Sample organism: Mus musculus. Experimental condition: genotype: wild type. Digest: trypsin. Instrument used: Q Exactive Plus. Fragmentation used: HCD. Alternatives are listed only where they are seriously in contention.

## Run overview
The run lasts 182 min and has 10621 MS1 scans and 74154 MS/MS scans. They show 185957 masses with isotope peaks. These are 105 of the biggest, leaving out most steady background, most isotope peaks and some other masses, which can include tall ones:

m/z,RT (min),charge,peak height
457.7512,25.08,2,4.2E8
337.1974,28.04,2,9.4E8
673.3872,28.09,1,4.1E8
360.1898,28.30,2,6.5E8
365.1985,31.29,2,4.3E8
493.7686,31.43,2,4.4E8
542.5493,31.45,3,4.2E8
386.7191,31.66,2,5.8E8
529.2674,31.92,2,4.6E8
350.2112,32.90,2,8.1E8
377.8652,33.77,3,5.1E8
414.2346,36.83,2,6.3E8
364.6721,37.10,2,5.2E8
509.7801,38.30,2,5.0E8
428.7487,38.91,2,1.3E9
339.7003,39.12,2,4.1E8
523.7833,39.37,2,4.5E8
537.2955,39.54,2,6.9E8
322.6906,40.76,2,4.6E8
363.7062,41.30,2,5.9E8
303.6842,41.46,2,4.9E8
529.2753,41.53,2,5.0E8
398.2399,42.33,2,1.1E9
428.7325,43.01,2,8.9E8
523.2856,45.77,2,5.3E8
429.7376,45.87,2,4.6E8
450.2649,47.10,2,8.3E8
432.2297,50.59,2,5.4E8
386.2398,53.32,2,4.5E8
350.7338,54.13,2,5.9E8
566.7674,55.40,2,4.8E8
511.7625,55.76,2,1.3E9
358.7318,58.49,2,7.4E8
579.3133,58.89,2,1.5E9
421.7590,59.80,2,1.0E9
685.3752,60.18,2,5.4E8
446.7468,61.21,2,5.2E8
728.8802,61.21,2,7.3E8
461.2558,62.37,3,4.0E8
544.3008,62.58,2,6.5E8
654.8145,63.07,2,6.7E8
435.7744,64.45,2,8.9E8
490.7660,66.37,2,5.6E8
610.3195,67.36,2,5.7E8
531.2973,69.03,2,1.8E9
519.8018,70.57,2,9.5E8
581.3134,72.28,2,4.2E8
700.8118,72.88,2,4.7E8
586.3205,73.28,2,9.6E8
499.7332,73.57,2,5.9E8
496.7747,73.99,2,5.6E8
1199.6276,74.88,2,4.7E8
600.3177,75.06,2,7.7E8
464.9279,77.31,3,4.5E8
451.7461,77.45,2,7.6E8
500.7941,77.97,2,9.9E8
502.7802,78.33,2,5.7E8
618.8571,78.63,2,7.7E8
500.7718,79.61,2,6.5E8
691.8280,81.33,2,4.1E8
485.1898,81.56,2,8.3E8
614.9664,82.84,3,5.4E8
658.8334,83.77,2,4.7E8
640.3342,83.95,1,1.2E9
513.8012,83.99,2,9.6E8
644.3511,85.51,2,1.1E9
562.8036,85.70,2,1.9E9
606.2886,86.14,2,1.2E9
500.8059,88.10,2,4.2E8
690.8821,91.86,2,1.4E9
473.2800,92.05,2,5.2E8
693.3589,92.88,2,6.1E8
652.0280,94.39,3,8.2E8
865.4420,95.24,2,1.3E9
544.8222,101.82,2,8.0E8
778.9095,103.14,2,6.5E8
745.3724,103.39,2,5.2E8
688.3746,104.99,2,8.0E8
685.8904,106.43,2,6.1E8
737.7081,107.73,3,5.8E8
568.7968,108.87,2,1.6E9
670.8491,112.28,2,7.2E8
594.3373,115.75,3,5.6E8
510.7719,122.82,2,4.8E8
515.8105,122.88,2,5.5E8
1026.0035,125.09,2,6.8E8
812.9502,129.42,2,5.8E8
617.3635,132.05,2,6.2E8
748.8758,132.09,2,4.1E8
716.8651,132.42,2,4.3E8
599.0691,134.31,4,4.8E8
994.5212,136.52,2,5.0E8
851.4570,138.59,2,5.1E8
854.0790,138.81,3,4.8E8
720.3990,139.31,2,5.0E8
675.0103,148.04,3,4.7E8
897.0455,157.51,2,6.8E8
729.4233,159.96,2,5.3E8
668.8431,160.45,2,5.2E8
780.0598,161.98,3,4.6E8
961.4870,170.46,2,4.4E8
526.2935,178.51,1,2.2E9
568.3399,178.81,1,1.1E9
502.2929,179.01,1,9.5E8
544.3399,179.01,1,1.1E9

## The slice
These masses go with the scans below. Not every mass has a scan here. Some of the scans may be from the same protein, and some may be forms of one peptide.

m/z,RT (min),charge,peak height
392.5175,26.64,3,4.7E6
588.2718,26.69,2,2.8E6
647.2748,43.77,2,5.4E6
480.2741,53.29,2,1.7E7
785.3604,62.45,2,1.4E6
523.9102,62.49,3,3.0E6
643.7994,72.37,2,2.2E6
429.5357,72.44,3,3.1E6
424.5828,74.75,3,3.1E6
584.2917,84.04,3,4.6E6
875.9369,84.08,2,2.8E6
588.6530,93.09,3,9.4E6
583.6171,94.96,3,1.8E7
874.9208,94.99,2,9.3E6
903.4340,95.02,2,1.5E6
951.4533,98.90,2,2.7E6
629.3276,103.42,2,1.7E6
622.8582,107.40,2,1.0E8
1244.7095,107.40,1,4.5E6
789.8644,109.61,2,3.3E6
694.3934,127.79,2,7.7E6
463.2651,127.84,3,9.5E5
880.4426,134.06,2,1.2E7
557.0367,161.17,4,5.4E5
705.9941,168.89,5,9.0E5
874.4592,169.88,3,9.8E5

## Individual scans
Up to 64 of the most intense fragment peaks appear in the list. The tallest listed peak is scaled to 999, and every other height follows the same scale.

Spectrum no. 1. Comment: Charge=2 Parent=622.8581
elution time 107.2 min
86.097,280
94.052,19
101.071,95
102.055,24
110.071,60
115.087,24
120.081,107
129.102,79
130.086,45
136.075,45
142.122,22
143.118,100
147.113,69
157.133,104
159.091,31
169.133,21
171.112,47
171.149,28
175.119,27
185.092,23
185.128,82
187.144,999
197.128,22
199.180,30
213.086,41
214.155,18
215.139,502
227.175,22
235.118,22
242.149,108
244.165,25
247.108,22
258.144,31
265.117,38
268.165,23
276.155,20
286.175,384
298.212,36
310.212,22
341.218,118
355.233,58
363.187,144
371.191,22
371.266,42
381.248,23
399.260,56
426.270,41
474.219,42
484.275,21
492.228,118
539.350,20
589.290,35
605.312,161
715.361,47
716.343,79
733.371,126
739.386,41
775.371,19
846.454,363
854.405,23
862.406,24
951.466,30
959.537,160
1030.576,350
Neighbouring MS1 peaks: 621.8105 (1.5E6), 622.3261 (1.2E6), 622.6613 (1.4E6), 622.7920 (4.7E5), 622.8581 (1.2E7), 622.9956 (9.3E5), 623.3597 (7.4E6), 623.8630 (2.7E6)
Annotation: 147.113 y1 +K, 276.155 y2 +E, 363.187 y3 +S, 492.228 y4 +E, 605.312 y5 +I, 733.371 y6 +Q, 846.454 y7 +L, 959.537 y8 +I, 1030.576 y9 +A, 215.139 b2 +TL, 286.175 b3 +A, 399.260 b4 +I, 129.102 y1-H2O, 130.086 y1-NH3, 258.144 y2-H2O, 474.219 y4-H2O, 715.361 y6-H2O, 716.343 y6-NH3, 197.128 b2-H2O, 268.165 b3-H2O, 381.248 b4-H2O, 187.144 a2, 371.266 a4, 157.133 int LA-CO, 185.128 int LA, 199.180 int IL-CO, 214.155 int LQ-CO, 227.175 int IL, 242.149 int LQ, 298.212 int LAI, 355.233 int ILQ, 371.191 int QIE, 426.270 int AILQ, 484.275 int LQIE, 86.097 imm. L/I, 101.071 imm. Q, 102.055 imm. E
Putative peptide: TLAILQIESEK, 99%
Protein: NADH dehydrogenase [ubiquinone] 1 beta subcomplex subunit 5, mitochondrial (Ndufb5, Q9CQH3)

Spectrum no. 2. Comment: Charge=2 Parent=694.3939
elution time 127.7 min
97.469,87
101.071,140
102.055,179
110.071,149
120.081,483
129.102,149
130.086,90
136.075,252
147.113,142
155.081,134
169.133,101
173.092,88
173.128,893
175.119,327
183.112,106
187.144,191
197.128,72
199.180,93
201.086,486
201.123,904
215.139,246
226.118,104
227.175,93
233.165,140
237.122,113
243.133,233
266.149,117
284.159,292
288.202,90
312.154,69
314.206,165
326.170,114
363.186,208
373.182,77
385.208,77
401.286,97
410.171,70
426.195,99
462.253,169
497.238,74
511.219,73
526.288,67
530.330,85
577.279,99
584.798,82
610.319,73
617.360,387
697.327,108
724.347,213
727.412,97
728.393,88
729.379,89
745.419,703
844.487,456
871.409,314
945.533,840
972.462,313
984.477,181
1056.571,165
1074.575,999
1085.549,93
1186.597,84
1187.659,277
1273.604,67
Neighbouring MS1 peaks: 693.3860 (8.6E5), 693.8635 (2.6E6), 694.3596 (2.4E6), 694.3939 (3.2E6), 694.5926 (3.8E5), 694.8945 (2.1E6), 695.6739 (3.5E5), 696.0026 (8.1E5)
Annotation: 175.119 y1 +R, 288.202 y2 +I, 401.286 y3 +I, 530.330 y4 +E, 617.360 y5 +S, 745.419 y6 +Q, 844.487 y7 +V, 945.533 y8 +T, 1074.575 y9 +E, 1187.659 y10 +I, 201.123 b2 +SL, 314.206 b3 +I, 727.412 y6-H2O, 728.393 y6-NH3, 1056.571 y9-H2O, 183.112 b2-H2O, 526.288 b5-H2O, 173.128 a2, 199.180 int LI-CO, 215.139 int IE-CO, 227.175 int LI, 243.133 int IE, 101.071 imm. Q, 102.055 imm. E
Putative peptide: SLIETVQSEIIR, 99%
Protein: Mitochondrial outer membrane protein SLC25A46 (Slc25a46, Q9CQS4)

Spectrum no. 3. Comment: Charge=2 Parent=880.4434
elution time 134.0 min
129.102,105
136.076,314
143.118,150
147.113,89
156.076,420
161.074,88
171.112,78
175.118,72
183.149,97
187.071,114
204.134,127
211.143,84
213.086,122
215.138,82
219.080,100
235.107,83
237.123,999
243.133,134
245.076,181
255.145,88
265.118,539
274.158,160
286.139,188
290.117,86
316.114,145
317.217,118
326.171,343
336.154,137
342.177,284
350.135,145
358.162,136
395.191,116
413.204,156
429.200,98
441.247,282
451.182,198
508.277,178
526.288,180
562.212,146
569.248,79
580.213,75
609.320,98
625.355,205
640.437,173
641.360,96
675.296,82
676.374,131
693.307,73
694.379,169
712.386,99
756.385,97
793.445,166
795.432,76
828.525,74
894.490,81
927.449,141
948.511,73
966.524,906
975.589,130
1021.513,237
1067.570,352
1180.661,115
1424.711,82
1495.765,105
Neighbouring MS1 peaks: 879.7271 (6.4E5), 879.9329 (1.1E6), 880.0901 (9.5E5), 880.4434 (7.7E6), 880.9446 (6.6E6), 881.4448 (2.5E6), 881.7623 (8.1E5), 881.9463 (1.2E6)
Annotation: 147.113 y1 +K, 204.134 y2 +G, 317.217 y3 +L, 187.071 b2 +GE, 562.212 b5 +DM(ox)L, 675.296 b6 +I, 129.102 y1-H2O, 1067.570 y10-H2O, 1180.661 y11-H2O, 136.076 imm. Y
Putative peptide: GEDM(ox)LITGGRHPYLGK, 70%
Protein: Aldehyde oxidase 1 (Aox1, O54754), if the peptide is right

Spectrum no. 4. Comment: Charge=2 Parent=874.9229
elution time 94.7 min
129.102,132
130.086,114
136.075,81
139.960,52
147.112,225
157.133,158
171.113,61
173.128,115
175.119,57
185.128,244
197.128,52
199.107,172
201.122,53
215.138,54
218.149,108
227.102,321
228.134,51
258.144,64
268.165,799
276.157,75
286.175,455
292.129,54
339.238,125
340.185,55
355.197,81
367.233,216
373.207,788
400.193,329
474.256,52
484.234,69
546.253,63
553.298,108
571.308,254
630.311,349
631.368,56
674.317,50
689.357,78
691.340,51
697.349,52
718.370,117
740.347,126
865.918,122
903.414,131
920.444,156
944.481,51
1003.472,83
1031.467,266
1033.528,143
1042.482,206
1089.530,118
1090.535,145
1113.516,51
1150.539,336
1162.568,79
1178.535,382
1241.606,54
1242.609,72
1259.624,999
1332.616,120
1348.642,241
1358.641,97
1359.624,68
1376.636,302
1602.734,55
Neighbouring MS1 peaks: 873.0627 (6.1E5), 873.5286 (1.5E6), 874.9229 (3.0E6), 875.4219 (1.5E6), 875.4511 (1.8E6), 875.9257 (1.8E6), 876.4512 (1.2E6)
Annotation: 147.112 y1 +K, 276.157 y2 +E, 373.207 y3 +P, 474.256 y4 +T, 571.308 y5 +P, 718.370 y6 +F, 400.193 b4, 740.347 b7 +GPW, 903.414 b8 +Y, 1031.467 b9 +Q, 1178.535 b10 +F, 1376.636 b12 +PT, 1602.734 b14 +PE, 129.102 y1-H2O, 130.086 y1-NH3, 258.144 y2-H2O, 355.197 y3-H2O, 553.298 y5-H2O, 1332.616 y11-NH3, 1003.472 a9, 1150.539 a10, 1348.642 a12, 865.918 precursor-H2O^2, 136.075 imm. Y
Putative peptide: ARGDGPWYQFPTPEK, 99%
Protein: NADH dehydrogenase [ubiquinone] 1 beta subcomplex subunit 5, mitochondrial (Ndufb5, Q9CQH3)

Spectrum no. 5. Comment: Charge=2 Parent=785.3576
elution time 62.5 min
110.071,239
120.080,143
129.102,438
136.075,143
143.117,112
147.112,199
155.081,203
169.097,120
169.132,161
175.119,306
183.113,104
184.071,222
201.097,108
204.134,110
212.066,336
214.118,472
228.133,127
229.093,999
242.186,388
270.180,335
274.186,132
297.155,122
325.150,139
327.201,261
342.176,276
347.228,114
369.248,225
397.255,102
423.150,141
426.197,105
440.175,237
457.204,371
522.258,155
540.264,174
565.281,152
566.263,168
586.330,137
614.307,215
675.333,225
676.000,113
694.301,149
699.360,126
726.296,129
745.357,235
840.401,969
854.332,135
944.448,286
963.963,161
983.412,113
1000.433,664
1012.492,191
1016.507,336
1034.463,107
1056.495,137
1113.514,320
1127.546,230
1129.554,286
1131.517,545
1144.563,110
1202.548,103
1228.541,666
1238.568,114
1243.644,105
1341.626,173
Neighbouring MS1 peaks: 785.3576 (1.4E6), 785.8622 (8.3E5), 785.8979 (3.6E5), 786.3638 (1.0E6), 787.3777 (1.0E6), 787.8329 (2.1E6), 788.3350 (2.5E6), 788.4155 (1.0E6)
Annotation: 147.112 y1 +K, 397.255 y3 +HL, 614.307 y5 +C(cam)G, 840.401 y7 +PE, 1000.433 y8 +C(cam), 1113.514 y9 +I, 1228.541 y10 +D, 1341.626 y11 +I, 229.093 b2 +NN, 342.176 b3 +I, 457.204 b4 +D, 129.102 y1-H2O, 242.186 y2-H2O, 983.412 y8-NH3, 212.066 b2-NH3, 325.150 b3-NH3, 440.175 b4-NH3, 201.097 a2, 228.133 int NI, 694.301 int PEC(cam)GHL, 110.071 imm. H
Putative peptide: NNIDIC(cam)PEC(cam)GHLK, 99%
Protein: Large ribosomal subunit protein bL32m (Mrpl32, Q9DCI9)

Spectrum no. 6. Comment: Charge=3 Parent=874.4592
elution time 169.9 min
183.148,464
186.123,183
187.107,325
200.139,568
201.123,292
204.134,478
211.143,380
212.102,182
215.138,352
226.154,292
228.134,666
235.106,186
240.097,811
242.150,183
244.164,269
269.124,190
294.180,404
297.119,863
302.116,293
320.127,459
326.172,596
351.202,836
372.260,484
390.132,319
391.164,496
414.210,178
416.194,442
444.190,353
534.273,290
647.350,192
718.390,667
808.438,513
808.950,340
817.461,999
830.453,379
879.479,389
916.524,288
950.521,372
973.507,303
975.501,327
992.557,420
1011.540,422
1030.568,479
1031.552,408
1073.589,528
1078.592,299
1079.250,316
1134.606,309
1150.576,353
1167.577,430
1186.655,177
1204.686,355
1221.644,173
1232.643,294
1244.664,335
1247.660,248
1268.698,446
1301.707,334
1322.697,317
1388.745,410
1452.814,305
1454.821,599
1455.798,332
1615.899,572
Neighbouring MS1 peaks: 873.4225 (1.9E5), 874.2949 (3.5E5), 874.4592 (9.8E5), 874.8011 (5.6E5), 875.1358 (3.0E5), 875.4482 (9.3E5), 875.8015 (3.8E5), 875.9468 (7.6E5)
Annotation: 534.273 y4, 647.350 y5 +L, 718.390 y6 +A, 817.461 y7 +V, 916.524 y8 +V, 1030.568 y9 +N, 1244.664 y11 +DV, 1454.821 y13 +PL, 228.134 b2 +NL, 414.210 b3 +W, 1167.577 b11, 200.139 a2, 326.172 int PLD
Putative peptide: NLWGPEQATGLPLDVNVVALLMN(deam)R, 85%
Protein: Glutamate receptor ionotropic, NMDA 2A (Grin2a, P35436)

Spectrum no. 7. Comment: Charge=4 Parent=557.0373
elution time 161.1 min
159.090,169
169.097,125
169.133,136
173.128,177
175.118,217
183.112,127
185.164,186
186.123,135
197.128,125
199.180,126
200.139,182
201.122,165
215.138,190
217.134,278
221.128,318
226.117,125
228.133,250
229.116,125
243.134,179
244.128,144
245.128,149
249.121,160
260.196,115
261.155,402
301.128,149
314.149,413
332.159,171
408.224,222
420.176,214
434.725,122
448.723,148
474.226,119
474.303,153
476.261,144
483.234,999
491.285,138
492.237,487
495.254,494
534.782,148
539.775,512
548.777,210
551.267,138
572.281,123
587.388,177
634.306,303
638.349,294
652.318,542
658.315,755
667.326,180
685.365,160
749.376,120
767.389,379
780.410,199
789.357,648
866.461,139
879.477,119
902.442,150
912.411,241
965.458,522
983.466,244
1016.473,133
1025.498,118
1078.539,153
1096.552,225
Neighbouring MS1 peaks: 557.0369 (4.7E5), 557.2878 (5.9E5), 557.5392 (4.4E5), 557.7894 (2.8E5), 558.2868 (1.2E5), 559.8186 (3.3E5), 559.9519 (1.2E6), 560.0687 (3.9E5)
Annotation: 261.155 y2 +NK, 408.224 y3 +F, 495.254 y4 +S, 658.315 y5 +Y, 789.357 y6 +M, 902.442 y7 +I, 1016.473 y8 +N, 301.128 b2 +HY, 551.267 b4 +HL, 652.318 b5 +T, 749.376 b6 +P, 448.723 b7^2 +F, 983.466 b8 +S, 492.237 b8^2, 1096.552 b9 +I, 548.777 b9^2, 244.128 y2-NH3, 420.176 b3-H2O, 634.306 b5-H2O, 965.458 b8-H2O, 483.234 b8-H2O^2, 1078.539 b9-H2O, 539.775 b9-H2O^2, 173.128 int SI-CO, 183.112 int SI-H2O, 197.128 int LT-H2O, 200.139 int IN-CO, 201.122 int SI, 215.138 int LT, 217.134 int PF-CO, 228.133 int IN, 245.128 int PF, 314.149 int PFS-H2O, 332.159 int PFS
Putative peptide: HYHLTPFSIINIMYSFNK, 99%
Protein: Mitochondrial outer membrane protein SLC25A46 (Slc25a46, Q9CQS4)

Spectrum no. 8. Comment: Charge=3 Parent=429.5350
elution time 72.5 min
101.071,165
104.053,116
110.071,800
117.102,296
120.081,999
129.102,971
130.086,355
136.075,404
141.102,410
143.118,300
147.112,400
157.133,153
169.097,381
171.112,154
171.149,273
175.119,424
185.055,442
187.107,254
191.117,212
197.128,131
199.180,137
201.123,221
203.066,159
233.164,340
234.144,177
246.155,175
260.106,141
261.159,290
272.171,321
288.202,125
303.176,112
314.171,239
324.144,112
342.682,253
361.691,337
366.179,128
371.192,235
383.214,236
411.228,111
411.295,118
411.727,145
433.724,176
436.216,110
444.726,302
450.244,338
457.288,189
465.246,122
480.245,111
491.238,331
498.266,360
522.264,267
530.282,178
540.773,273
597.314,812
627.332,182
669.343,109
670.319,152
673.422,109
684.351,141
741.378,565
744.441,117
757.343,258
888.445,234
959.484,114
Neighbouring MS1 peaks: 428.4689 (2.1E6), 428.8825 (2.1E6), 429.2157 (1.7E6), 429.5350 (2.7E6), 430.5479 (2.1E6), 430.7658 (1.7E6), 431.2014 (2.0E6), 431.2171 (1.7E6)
Annotation: 175.119 y1 +R, 246.155 y2 +A, 383.214 y3 +H, 530.282 y4 +F, 627.332 y5 +P, 314.171 y5^2, 684.351 y6 +G, 342.682 y6^2, 741.378 y7 +G, 371.192 y7^2, 888.445 y8 +F, 444.726 y8^2, 959.484 y9 +A, 480.245 y9^2, 436.216 y8-NH3^2, 203.066 a2, 110.071 imm. H, 120.081 imm. F
Putative peptide: DDPAFGGPFHAR, 99%
Protein: Mitochondrial outer membrane protein SLC25A46 (Slc25a46, Q9CQS4)

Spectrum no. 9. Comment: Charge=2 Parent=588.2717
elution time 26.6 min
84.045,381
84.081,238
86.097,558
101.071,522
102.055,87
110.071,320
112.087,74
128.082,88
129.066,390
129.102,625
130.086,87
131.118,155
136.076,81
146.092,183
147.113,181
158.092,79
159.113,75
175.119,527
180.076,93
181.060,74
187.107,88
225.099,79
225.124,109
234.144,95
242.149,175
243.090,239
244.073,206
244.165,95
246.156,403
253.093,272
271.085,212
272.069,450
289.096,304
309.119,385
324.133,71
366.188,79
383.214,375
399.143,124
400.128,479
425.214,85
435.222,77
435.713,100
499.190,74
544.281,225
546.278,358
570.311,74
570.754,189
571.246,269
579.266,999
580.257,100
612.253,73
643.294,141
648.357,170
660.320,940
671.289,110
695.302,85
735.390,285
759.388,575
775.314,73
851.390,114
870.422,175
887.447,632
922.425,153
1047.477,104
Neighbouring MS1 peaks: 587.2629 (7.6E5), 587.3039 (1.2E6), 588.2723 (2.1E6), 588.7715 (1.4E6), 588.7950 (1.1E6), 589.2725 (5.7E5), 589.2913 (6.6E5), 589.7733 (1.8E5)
Annotation: 175.119 y1 +R, 246.156 y2 +A, 383.214 y3 +H, 546.278 y4 +Y, 660.320 y5 +N, 759.388 y6 +V, 887.447 y7 +Q, 1047.477 y8 +C(cam), 289.096 b2 +QC(cam), 158.092 y1-NH3, 366.188 y3-NH3, 643.294 y5-NH3, 870.422 y7-NH3, 435.713 y7-NH3^2, 271.085 b2-H2O, 272.069 b2-NH3, 399.143 b3-H2O, 400.128 b3-NH3, 612.253 b5-H2O, 775.314 b6-H2O, 101.071 a1, 579.266 precursor-H2O^2, 84.045 imm. Q-NH3, 110.071 imm. H, 112.087 imm. R-NH3, 136.076 imm. Y
Putative peptide: QC(cam)QVNYHAR, 99%
Protein: Mitochondrial outer membrane protein SLC25A46 (Slc25a46, Q9CQS4)

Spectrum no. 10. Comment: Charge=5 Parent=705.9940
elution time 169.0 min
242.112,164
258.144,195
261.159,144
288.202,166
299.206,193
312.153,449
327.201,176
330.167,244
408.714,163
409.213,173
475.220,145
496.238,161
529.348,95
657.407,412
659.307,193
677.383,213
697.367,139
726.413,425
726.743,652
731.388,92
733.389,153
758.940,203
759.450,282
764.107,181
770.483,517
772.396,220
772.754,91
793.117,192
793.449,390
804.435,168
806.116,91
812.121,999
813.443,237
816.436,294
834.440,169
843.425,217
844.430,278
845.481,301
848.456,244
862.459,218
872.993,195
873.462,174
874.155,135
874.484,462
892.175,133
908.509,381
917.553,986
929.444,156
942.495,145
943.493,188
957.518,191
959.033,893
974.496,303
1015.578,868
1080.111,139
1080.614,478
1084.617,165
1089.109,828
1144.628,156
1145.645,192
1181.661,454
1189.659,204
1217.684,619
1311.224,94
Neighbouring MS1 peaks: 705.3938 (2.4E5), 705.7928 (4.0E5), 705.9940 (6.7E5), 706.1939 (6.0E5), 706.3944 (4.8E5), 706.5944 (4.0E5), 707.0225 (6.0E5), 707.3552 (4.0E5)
Annotation: 1084.617 y9, 758.940 y12^2 +RYI, 872.993 y14^2 +ID, 908.509 y15^2 +A, 959.033 y16^2 +T, 1015.578 y17^2 +L, 677.383 y17^3, 1089.109 y18^2 +F, 726.413 y18^3, 1145.645 y19^2 +L, 764.107 y19^3, 793.117 y20^3 +S, 1217.684 y21^2 +G, 812.121 y21^3, 874.155 y23^3 +SV, 327.201 b4, 733.389 b8, 834.440 b9 +T, 1080.111 y18-H2O^2, 1080.614 y18-NH3^2, 816.436 b9-H2O, 974.496 b11-H2O, 299.206 a4, 258.144 int GVT, 261.159 int LF, 726.743 y18^3+i, 793.449 y20^3+i, 874.484 y23^3+i
Putative peptide: LGGVTASFTASVGSLFLTAIDRYISIHRPLAYK isolated at M+1, 90%
Protein: Cannabinoid receptor 1 (Cnr1, P47746)

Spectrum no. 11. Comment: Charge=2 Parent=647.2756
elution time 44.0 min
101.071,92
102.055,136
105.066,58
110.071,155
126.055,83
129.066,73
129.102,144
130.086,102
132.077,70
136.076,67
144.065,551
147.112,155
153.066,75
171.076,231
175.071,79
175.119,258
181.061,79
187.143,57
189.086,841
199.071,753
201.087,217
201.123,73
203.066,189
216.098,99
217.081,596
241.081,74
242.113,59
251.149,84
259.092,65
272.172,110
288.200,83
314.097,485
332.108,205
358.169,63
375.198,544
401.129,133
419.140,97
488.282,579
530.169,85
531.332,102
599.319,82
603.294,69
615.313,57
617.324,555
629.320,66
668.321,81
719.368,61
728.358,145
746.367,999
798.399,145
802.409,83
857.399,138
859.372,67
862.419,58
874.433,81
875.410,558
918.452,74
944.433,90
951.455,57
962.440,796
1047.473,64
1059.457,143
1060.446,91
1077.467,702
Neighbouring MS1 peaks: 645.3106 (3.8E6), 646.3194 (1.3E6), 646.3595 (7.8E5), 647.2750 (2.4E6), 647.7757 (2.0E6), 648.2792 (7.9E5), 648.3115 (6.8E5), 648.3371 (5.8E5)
Annotation: 375.198 y3 +REA, 488.282 y4 +I, 617.324 y5 +E, 746.367 y6 +E, 875.410 y7 +E, 962.440 y8 +S, 1077.467 y9 +D, 217.081 b2 +DT, 332.108 b3 +D, 419.140 b4 +S, 201.087 y2-H2O, 358.169 y3-NH3, 599.319 y5-H2O, 728.358 y6-H2O, 857.399 y7-H2O, 944.433 y8-H2O, 1059.457 y9-H2O, 1060.446 y9-NH3, 199.071 b2-H2O, 314.097 b3-H2O, 401.129 b4-H2O, 530.169 b5-H2O, 189.086 a2, 175.071 int DS-CO, 203.066 int DS, 241.081 int EE-H2O, 259.092 int EE, 102.055 imm. E
Putative peptide: DTDSEEEIREA, 99%
Protein: Calmodulin-1 (Calm1, P0DP26) (or a close relative)

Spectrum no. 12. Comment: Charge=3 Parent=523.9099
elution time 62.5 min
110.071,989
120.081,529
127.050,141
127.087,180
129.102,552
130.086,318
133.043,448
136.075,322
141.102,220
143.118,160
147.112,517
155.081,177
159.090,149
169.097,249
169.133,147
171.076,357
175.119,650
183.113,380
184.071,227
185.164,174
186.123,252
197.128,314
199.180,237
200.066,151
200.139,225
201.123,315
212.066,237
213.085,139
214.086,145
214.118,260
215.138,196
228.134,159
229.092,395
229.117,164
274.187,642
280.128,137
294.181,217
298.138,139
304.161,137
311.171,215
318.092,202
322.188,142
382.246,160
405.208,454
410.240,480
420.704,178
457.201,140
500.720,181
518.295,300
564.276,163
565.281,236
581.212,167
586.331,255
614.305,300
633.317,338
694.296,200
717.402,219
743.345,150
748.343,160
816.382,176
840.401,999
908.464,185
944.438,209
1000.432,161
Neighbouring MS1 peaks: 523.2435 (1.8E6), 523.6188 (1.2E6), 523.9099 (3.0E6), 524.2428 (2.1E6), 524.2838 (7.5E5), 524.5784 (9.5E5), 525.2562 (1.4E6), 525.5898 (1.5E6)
The same neutral mass as scan 5, in a different charge state and at about the same time. Shared peaks include scan 5's b2, b4, y1, y5, y7 and y8.
Annotation: 147.112 y1 +K, 614.305 y5, 743.345 y6 +E, 840.401 y7 +P, 420.704 y7^2, 1000.432 y8 +C(cam), 500.720 y8^2, 229.092 b2 +NN, 457.201 b4 +ID, 129.102 y1-H2O, 130.086 y1-NH3, 212.066 b2-NH3, 581.212 int PEC(cam)GH, 694.296 int PEC(cam)GHL, 110.071 imm. H, 133.043 imm. C(cam)
Putative peptide: NNIDIC(cam)PEC(cam)GHLK, 99%
Protein: Large ribosomal subunit protein bL32m (Mrpl32, Q9DCI9)

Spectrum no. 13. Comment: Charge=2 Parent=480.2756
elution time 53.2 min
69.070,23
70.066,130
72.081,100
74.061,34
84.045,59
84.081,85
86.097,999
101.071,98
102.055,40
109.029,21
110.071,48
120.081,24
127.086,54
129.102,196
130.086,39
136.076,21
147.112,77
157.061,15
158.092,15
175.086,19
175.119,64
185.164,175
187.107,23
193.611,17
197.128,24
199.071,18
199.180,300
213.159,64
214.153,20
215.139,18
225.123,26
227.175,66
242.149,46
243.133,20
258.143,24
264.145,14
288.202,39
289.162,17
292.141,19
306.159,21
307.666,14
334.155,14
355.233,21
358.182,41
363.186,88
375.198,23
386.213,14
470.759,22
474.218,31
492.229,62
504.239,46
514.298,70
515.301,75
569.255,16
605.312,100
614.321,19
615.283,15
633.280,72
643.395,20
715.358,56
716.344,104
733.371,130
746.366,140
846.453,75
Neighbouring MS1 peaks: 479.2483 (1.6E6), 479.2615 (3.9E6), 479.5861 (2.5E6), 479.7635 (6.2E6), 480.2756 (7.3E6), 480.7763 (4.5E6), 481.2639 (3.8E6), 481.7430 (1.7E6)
Relative to scan 1, this peptide measures about 285.17 Da lighter. Shared peaks include scan 1's y1, y3, y4, y5, y6 and y7.
Annotation: 147.112 y1 +K, 363.186 y3 +SE, 492.229 y4 +E, 605.312 y5 +I, 733.371 y6 +Q, 846.453 y7 +L, 227.175 b2 +IL, 355.233 b3 +Q, 129.102 y1-H2O, 130.086 y1-NH3, 258.143 y2-H2O, 474.218 y4-H2O, 715.358 y6-H2O, 716.344 y6-NH3, 358.182 y6-H2O^2, 199.180 a2, 214.153 int LQ-CO, 215.139 int IE-CO, 225.123 int IE-H2O, 242.149 int LQ, 243.133 int IE, 84.045 imm. E-H2O, 84.081 imm. K-NH3, 86.097 imm. L/I, 101.071 imm. Q, 102.055 imm. E
Putative peptide: ILQIESEK, 99%
Protein: NADH dehydrogenase [ubiquinone] 1 beta subcomplex subunit 5, mitochondrial (Ndufb5, Q9CQH3)

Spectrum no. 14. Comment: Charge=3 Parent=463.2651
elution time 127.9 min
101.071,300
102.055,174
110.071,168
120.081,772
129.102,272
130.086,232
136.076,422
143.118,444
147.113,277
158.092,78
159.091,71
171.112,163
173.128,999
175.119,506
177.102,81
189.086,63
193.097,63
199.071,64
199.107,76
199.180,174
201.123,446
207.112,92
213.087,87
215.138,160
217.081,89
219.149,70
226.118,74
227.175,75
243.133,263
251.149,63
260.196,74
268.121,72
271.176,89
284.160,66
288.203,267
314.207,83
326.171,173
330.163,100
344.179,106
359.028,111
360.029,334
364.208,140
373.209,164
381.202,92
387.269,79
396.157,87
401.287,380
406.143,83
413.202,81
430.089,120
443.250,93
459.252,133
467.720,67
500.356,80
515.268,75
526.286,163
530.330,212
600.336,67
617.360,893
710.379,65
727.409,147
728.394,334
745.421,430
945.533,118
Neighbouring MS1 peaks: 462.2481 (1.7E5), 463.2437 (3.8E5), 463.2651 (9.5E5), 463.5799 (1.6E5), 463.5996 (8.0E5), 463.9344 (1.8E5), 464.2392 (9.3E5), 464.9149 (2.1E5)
Same neutral mass as scan 2, at another charge and at about the same time. Shared peaks include scan 2's b3, y1, y2, y3, y4, y5, y6 and y8.
Annotation: 175.119 y1 +R, 288.203 y2 +I, 401.287 y3 +I, 530.330 y4 +E, 617.360 y5 +S, 745.421 y6 +Q, 945.533 y8 +TV, 201.123 b2 +SL, 314.207 b3 +I, 443.250 b4 +E, 158.092 y1-NH3, 271.176 y2-NH3, 600.336 y5-NH3, 727.409 y6-H2O, 728.394 y6-NH3, 364.208 y6-H2O^2, 526.286 b5-H2O, 173.128 a2, 189.086 int SE-CO, 199.071 int SE-H2O, 199.180 int LI-CO, 215.138 int IE-CO, 217.081 int SE, 227.175 int LI, 243.133 int IE, 326.171 int IET-H2O, 330.163 int ETV, 344.179 int IET, 101.071 imm. Q, 102.055 imm. E
Putative peptide: SLIETVQSEIIR, 99%
Protein: Mitochondrial outer membrane protein SLC25A46 (Slc25a46, Q9CQS4)

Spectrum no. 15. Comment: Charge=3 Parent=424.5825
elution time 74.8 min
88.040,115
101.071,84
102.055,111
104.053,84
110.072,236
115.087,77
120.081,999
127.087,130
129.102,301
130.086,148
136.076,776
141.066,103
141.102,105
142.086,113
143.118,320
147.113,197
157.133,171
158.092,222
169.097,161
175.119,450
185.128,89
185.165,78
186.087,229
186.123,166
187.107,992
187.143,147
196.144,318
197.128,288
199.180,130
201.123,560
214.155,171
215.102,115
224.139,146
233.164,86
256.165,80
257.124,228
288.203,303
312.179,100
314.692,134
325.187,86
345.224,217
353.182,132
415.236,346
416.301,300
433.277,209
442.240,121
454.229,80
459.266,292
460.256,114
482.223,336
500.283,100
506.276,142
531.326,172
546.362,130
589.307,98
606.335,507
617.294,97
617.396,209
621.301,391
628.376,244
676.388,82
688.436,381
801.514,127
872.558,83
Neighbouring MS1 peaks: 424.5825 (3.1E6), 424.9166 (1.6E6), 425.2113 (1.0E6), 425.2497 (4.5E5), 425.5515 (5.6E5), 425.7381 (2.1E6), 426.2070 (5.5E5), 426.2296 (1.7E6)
Annotation: 147.113 y1 +K, 433.277 y3 +K(cam)T, 546.362 y4 +I, 617.396 y5 +A, 688.436 y6 +A, 801.514 y7 +I, 872.558 y8 +A, 215.102 b2 +DV, 129.102 y1-H2O, 130.086 y1-NH3, 88.040 a1, 187.107 a2
Putative peptide: DVNAAIAAIK(cam)TK, 75%
Protein: Tubulin alpha-4A chain (Tuba4a, P68368), if the peptide is right

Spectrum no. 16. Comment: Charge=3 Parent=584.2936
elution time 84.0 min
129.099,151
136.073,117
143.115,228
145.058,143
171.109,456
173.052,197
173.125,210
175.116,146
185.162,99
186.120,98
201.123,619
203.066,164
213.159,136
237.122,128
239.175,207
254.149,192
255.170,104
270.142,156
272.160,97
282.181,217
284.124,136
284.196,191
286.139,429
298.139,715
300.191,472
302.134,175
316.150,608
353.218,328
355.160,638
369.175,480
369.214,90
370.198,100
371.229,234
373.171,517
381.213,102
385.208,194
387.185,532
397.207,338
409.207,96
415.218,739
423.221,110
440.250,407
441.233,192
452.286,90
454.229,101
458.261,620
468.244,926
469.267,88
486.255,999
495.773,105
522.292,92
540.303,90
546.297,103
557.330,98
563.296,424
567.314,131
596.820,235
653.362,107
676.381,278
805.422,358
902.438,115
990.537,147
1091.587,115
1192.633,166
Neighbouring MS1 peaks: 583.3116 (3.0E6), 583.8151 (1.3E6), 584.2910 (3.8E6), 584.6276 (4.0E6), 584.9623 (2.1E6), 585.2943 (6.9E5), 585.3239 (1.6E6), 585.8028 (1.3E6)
Annotation: 175.116 y1 +R, 563.296 y5, 676.381 y6 +L, 805.422 y7 +E, 990.537 y8 +K(cam), 495.773 y8^2, 1091.587 y9 +T, 546.297 y9^2, 1192.633 y10 +T, 596.820 y10^2, 653.362 y11^2 +I
Putative peptide: DGDGTITTK(cam)ELGTVMR, 40%
Protein: Calmodulin-1 (Calm1, P0DP26), if the peptide is right

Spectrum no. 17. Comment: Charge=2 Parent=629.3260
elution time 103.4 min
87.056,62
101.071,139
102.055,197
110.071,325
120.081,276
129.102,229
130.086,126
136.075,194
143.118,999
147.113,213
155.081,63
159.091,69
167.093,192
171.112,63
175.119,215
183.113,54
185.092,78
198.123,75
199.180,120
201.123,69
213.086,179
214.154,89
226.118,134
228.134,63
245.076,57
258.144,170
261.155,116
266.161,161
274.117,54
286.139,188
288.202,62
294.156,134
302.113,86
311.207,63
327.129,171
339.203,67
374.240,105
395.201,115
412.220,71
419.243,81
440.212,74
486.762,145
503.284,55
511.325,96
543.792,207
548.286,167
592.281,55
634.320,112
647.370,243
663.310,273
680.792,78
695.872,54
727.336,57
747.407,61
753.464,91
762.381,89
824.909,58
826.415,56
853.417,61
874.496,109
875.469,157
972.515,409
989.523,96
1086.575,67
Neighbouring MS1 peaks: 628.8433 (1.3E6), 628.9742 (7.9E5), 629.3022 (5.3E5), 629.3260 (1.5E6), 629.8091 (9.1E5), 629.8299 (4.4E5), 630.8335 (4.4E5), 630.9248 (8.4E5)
Annotation: 147.113 y1 +K, 374.240 y3 +QV, 503.284 y4 +E, 634.320 y5 +M, 747.407 y6 +I, 875.469 y8 +GA, 972.515 y9 +P, 486.762 y9^2, 171.112 b1 +(cam)-L, 286.139 b2 +D, 440.212 b4 +PG, 129.102 y1-H2O, 130.086 y1-NH3, 143.118 a1, 258.144 a2, 412.220 a4, 226.118 int PGA, 339.203 int PGAI, 101.071 imm. Q, 102.055 imm. E
Putative peptide: (cam)-LDPGAIMEQVK, 85%
Protein: Mitochondrial import inner membrane translocase subunit Tim13 (Timm13, P62075)

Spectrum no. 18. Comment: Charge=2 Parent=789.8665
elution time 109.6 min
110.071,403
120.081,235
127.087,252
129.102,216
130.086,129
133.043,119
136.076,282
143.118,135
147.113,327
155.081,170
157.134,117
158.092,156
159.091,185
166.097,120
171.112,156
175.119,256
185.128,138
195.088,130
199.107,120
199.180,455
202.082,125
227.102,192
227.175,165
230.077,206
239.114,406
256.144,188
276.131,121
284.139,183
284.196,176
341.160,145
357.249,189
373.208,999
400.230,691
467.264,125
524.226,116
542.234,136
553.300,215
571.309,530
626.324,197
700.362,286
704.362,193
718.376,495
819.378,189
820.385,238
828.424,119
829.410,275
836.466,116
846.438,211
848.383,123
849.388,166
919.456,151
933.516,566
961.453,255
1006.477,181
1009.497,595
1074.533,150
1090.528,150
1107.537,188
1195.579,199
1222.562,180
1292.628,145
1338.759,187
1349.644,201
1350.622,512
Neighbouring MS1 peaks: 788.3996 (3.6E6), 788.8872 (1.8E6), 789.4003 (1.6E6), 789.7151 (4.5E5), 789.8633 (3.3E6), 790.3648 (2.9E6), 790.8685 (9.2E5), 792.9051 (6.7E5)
Relative to scan 4, this peptide measures about 170.11 Da lighter. Recurring here: that scan's y1, y3, y5 and y6. Moved by the same mass: scan 4's b4 to 230.077 (b2 here).
Annotation: 147.113 y1 +K, 373.208 y3 +PE, 571.309 y5 +PT, 718.376 y6 +F, 846.438 y7 +Q, 1009.497 y8 +Y, 1195.579 y9 +W, 1292.628 y10 +P, 1349.644 y11 +G, 230.077 b2 +(cam)-GD, 129.102 y1-H2O, 130.086 y1-NH3, 553.300 y5-H2O, 700.362 y6-H2O, 828.424 y7-H2O, 829.410 y7-NH3, 202.082 a2, 341.160 int GPW, 819.378 int PWYQFP, 120.081 imm. F, 136.076 imm. Y, 159.091 imm. W
Putative peptide: (cam)-GDGPWYQFPTPEK, 70%
Protein: NADH dehydrogenase [ubiquinone] 1 beta subcomplex subunit 5, mitochondrial (Ndufb5, Q9CQH3), if the peptide is right

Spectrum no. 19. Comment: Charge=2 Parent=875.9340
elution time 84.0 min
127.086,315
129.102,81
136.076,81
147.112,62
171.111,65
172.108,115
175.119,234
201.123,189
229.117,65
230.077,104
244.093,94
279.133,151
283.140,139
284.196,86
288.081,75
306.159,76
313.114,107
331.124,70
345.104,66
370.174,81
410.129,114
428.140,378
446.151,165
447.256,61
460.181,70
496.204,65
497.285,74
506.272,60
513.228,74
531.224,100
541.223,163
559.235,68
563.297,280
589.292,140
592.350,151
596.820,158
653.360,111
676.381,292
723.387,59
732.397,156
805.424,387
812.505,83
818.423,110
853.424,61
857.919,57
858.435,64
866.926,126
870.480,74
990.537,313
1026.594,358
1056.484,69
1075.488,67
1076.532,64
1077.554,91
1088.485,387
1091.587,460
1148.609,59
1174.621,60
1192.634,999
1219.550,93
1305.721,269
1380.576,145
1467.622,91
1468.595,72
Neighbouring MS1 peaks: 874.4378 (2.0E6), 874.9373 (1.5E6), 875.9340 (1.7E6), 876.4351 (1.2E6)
Annotation: 175.119 y1 +R, 306.159 y2 +M, 506.272 y4 +TV, 563.297 y5 +G, 676.381 y6 +L, 805.424 y7 +E, 990.537 y8 +K(cam), 1091.587 y9 +T, 1192.634 y10 +T, 596.820 y10^2, 1305.721 y11 +I, 653.360 y11^2, 732.397 y13^2 +GT, 818.423 y15^2 +GD, 288.081 b3 +DGD, 345.104 b4 +G, 446.151 b5 +T, 559.235 b6 +I, 1075.488 b10, 1174.621 y10-H2O, 723.387 y13-H2O^2, 428.140 b5-H2O, 541.223 b6-H2O, 866.926 precursor-H2O^2, 171.111 int LG, 201.123 int TV, 230.077 int GDG, 331.124 int GDGT
Putative peptide: DGDGTITTK(cam)ELGTVMR, 90%
Protein: Calmodulin-1 (Calm1, P0DP26)

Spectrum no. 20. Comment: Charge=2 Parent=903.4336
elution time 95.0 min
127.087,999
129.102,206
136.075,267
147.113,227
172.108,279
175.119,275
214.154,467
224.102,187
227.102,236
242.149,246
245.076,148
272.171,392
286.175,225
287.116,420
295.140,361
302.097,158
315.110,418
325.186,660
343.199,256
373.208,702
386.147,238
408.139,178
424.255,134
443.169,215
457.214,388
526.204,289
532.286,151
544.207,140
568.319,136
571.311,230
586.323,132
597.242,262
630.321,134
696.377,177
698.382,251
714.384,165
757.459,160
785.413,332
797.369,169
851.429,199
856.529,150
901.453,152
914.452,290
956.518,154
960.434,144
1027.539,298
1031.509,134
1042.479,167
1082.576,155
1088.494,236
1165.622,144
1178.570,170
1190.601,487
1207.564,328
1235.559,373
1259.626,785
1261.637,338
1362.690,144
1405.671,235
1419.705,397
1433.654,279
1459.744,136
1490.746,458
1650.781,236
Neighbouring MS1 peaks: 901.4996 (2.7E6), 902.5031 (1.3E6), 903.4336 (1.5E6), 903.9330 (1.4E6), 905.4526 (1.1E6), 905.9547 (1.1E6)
Annotation: 147.113 y1 +K, 373.208 y3 +PE, 571.311 y5 +PT, 457.214 b4, 797.369 b7 +GPW, 960.434 b8 +Y, 1088.494 b9 +Q, 1235.559 b10 +F, 1433.654 b12 +PT, 129.102 y1-H2O, 1207.564 a10, 1405.671 a12, 136.075 imm. Y
Putative peptide: ARGD(cam)GPWYQFPTPEK, 20%; (cam)-ARGDGPWYQFPTPEK, 10%
Protein: NADH dehydrogenase [ubiquinone] 1 beta subcomplex subunit 5, mitochondrial (Ndufb5, Q9CQH3), if the peptide is right

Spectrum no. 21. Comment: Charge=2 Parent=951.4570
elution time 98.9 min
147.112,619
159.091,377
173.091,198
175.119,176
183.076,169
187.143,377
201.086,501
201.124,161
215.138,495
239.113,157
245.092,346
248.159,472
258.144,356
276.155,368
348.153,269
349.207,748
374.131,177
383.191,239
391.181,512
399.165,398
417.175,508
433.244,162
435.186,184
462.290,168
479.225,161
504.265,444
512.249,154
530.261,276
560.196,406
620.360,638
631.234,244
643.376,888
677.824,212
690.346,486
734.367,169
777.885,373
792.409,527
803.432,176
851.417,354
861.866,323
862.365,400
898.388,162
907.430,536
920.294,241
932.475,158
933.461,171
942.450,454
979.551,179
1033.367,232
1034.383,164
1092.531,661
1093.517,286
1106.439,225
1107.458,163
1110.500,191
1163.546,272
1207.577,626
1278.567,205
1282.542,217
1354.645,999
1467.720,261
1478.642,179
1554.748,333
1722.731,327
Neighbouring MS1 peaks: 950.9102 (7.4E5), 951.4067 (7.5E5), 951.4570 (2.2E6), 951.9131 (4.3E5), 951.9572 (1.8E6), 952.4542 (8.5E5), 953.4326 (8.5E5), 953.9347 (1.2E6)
Annotation: 147.112 y1 +K, 248.159 y2 +T, 349.207 y3 +T, 462.290 y4 +I, 620.360 y6 +GT, 792.409 y8 +GD, 907.430 y9 +D, 1207.577 y11 +DK(cam), 1354.645 y12 +F, 677.824 y12^2, 1467.720 y13 +L, 734.367 y13^2, 1554.748 y14 +S, 777.885 y14^2, 851.417 y15^2 +F, 201.086 b2 +EA, 348.153 b3 +F, 435.186 b4 +S, 1110.500 b9, 1282.542 b11 +GD, 183.076 b2-H2O, 417.175 b4-H2O, 530.261 b5-H2O, 173.091 a2, 942.450 precursor-H2O^2, 187.143 int TI-CO, 201.124 int SL, 215.138 int TI
Putative peptide: EAFSLFDK(cam)DGDGTITTK, 75%
Protein: Calmodulin-1 (Calm1, P0DP26), if the peptide is right

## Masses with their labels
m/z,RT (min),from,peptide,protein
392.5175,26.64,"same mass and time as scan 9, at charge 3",QC(cam)QVNYHAR,Slc25a46
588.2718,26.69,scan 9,QC(cam)QVNYHAR,Slc25a46
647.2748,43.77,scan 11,DTDSEEEIREA,Calm1 (or a close relative)
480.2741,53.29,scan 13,ILQIESEK,Ndufb5
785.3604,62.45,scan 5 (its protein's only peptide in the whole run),NNIDIC(cam)PEC(cam)GHLK,Mrpl32 (rests on one peptide)
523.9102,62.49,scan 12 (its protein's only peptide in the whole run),NNIDIC(cam)PEC(cam)GHLK,Mrpl32 (rests on one peptide)
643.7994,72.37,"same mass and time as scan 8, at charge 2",DDPAFGGPFHAR,Slc25a46
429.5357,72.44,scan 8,DDPAFGGPFHAR,Slc25a46
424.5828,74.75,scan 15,DVNAAIAAIK(cam)TK (uncertain),"Tuba4a, if the peptide is right"
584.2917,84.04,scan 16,DGDGTITTK(cam)ELGTVMR (only a guess),"Calm1, if the peptide is right"
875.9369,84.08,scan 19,DGDGTITTK(cam)ELGTVMR,Calm1
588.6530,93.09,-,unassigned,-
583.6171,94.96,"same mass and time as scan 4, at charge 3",ARGDGPWYQFPTPEK,Ndufb5
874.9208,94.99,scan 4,ARGDGPWYQFPTPEK,Ndufb5
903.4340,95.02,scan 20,ARGD(cam)GPWYQFPTPEK (only a guess),"Ndufb5, if the peptide is right"
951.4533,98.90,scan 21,EAFSLFDK(cam)DGDGTITTK (uncertain),"Calm1, if the peptide is right"
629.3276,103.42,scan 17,(cam)-LDPGAIMEQVK,Timm13
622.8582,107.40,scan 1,TLAILQIESEK,Ndufb5
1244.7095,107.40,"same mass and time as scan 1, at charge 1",TLAILQIESEK,Ndufb5
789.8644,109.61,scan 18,(cam)-GDGPWYQFPTPEK (uncertain),"Ndufb5, if the peptide is right"
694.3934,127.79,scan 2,SLIETVQSEIIR,Slc25a46
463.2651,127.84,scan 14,SLIETVQSEIIR,Slc25a46
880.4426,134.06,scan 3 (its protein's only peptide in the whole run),GEDM(ox)LITGGRHPYLGK (uncertain),"Aox1, if the peptide is right (rests on one peptide)"
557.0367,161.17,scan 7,HYHLTPFSIINIMYSFNK,Slc25a46
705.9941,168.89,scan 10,LGGVTASFTASVGSLFLTAIDRYISIHRPLAYK isolated at M+1,Cnr1
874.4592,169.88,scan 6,NLWGPEQATGLPLDVNVVALLMN(deam)R,Grin2a

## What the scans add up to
- Scans 1, 4 and 13: 3 peptides of NADH dehydrogenase [ubiquinone] 1 beta subcomplex subunit 5, mitochondrial (Ndufb5, Q9CQH3). These scans cover residues 136-146 and 162-176 of its 189 residues. Scans 18 and 20 may belong here too.
- Scans 2, 7, 8, 9 and 14: 4 peptides of Mitochondrial outer membrane protein SLC25A46 (Slc25a46, Q9CQS4). These scans cover residues 20-31, 126-152 and 220-231 of its 418 residues.
- Scans 11 and 19: 2 peptides of Calmodulin-1 (Calm1, P0DP26). These scans cover residues 23-38 and 79-89 of its 149 residues. 1 of the peptides could also come from a close relative. Scans 16 and 21 may belong here too.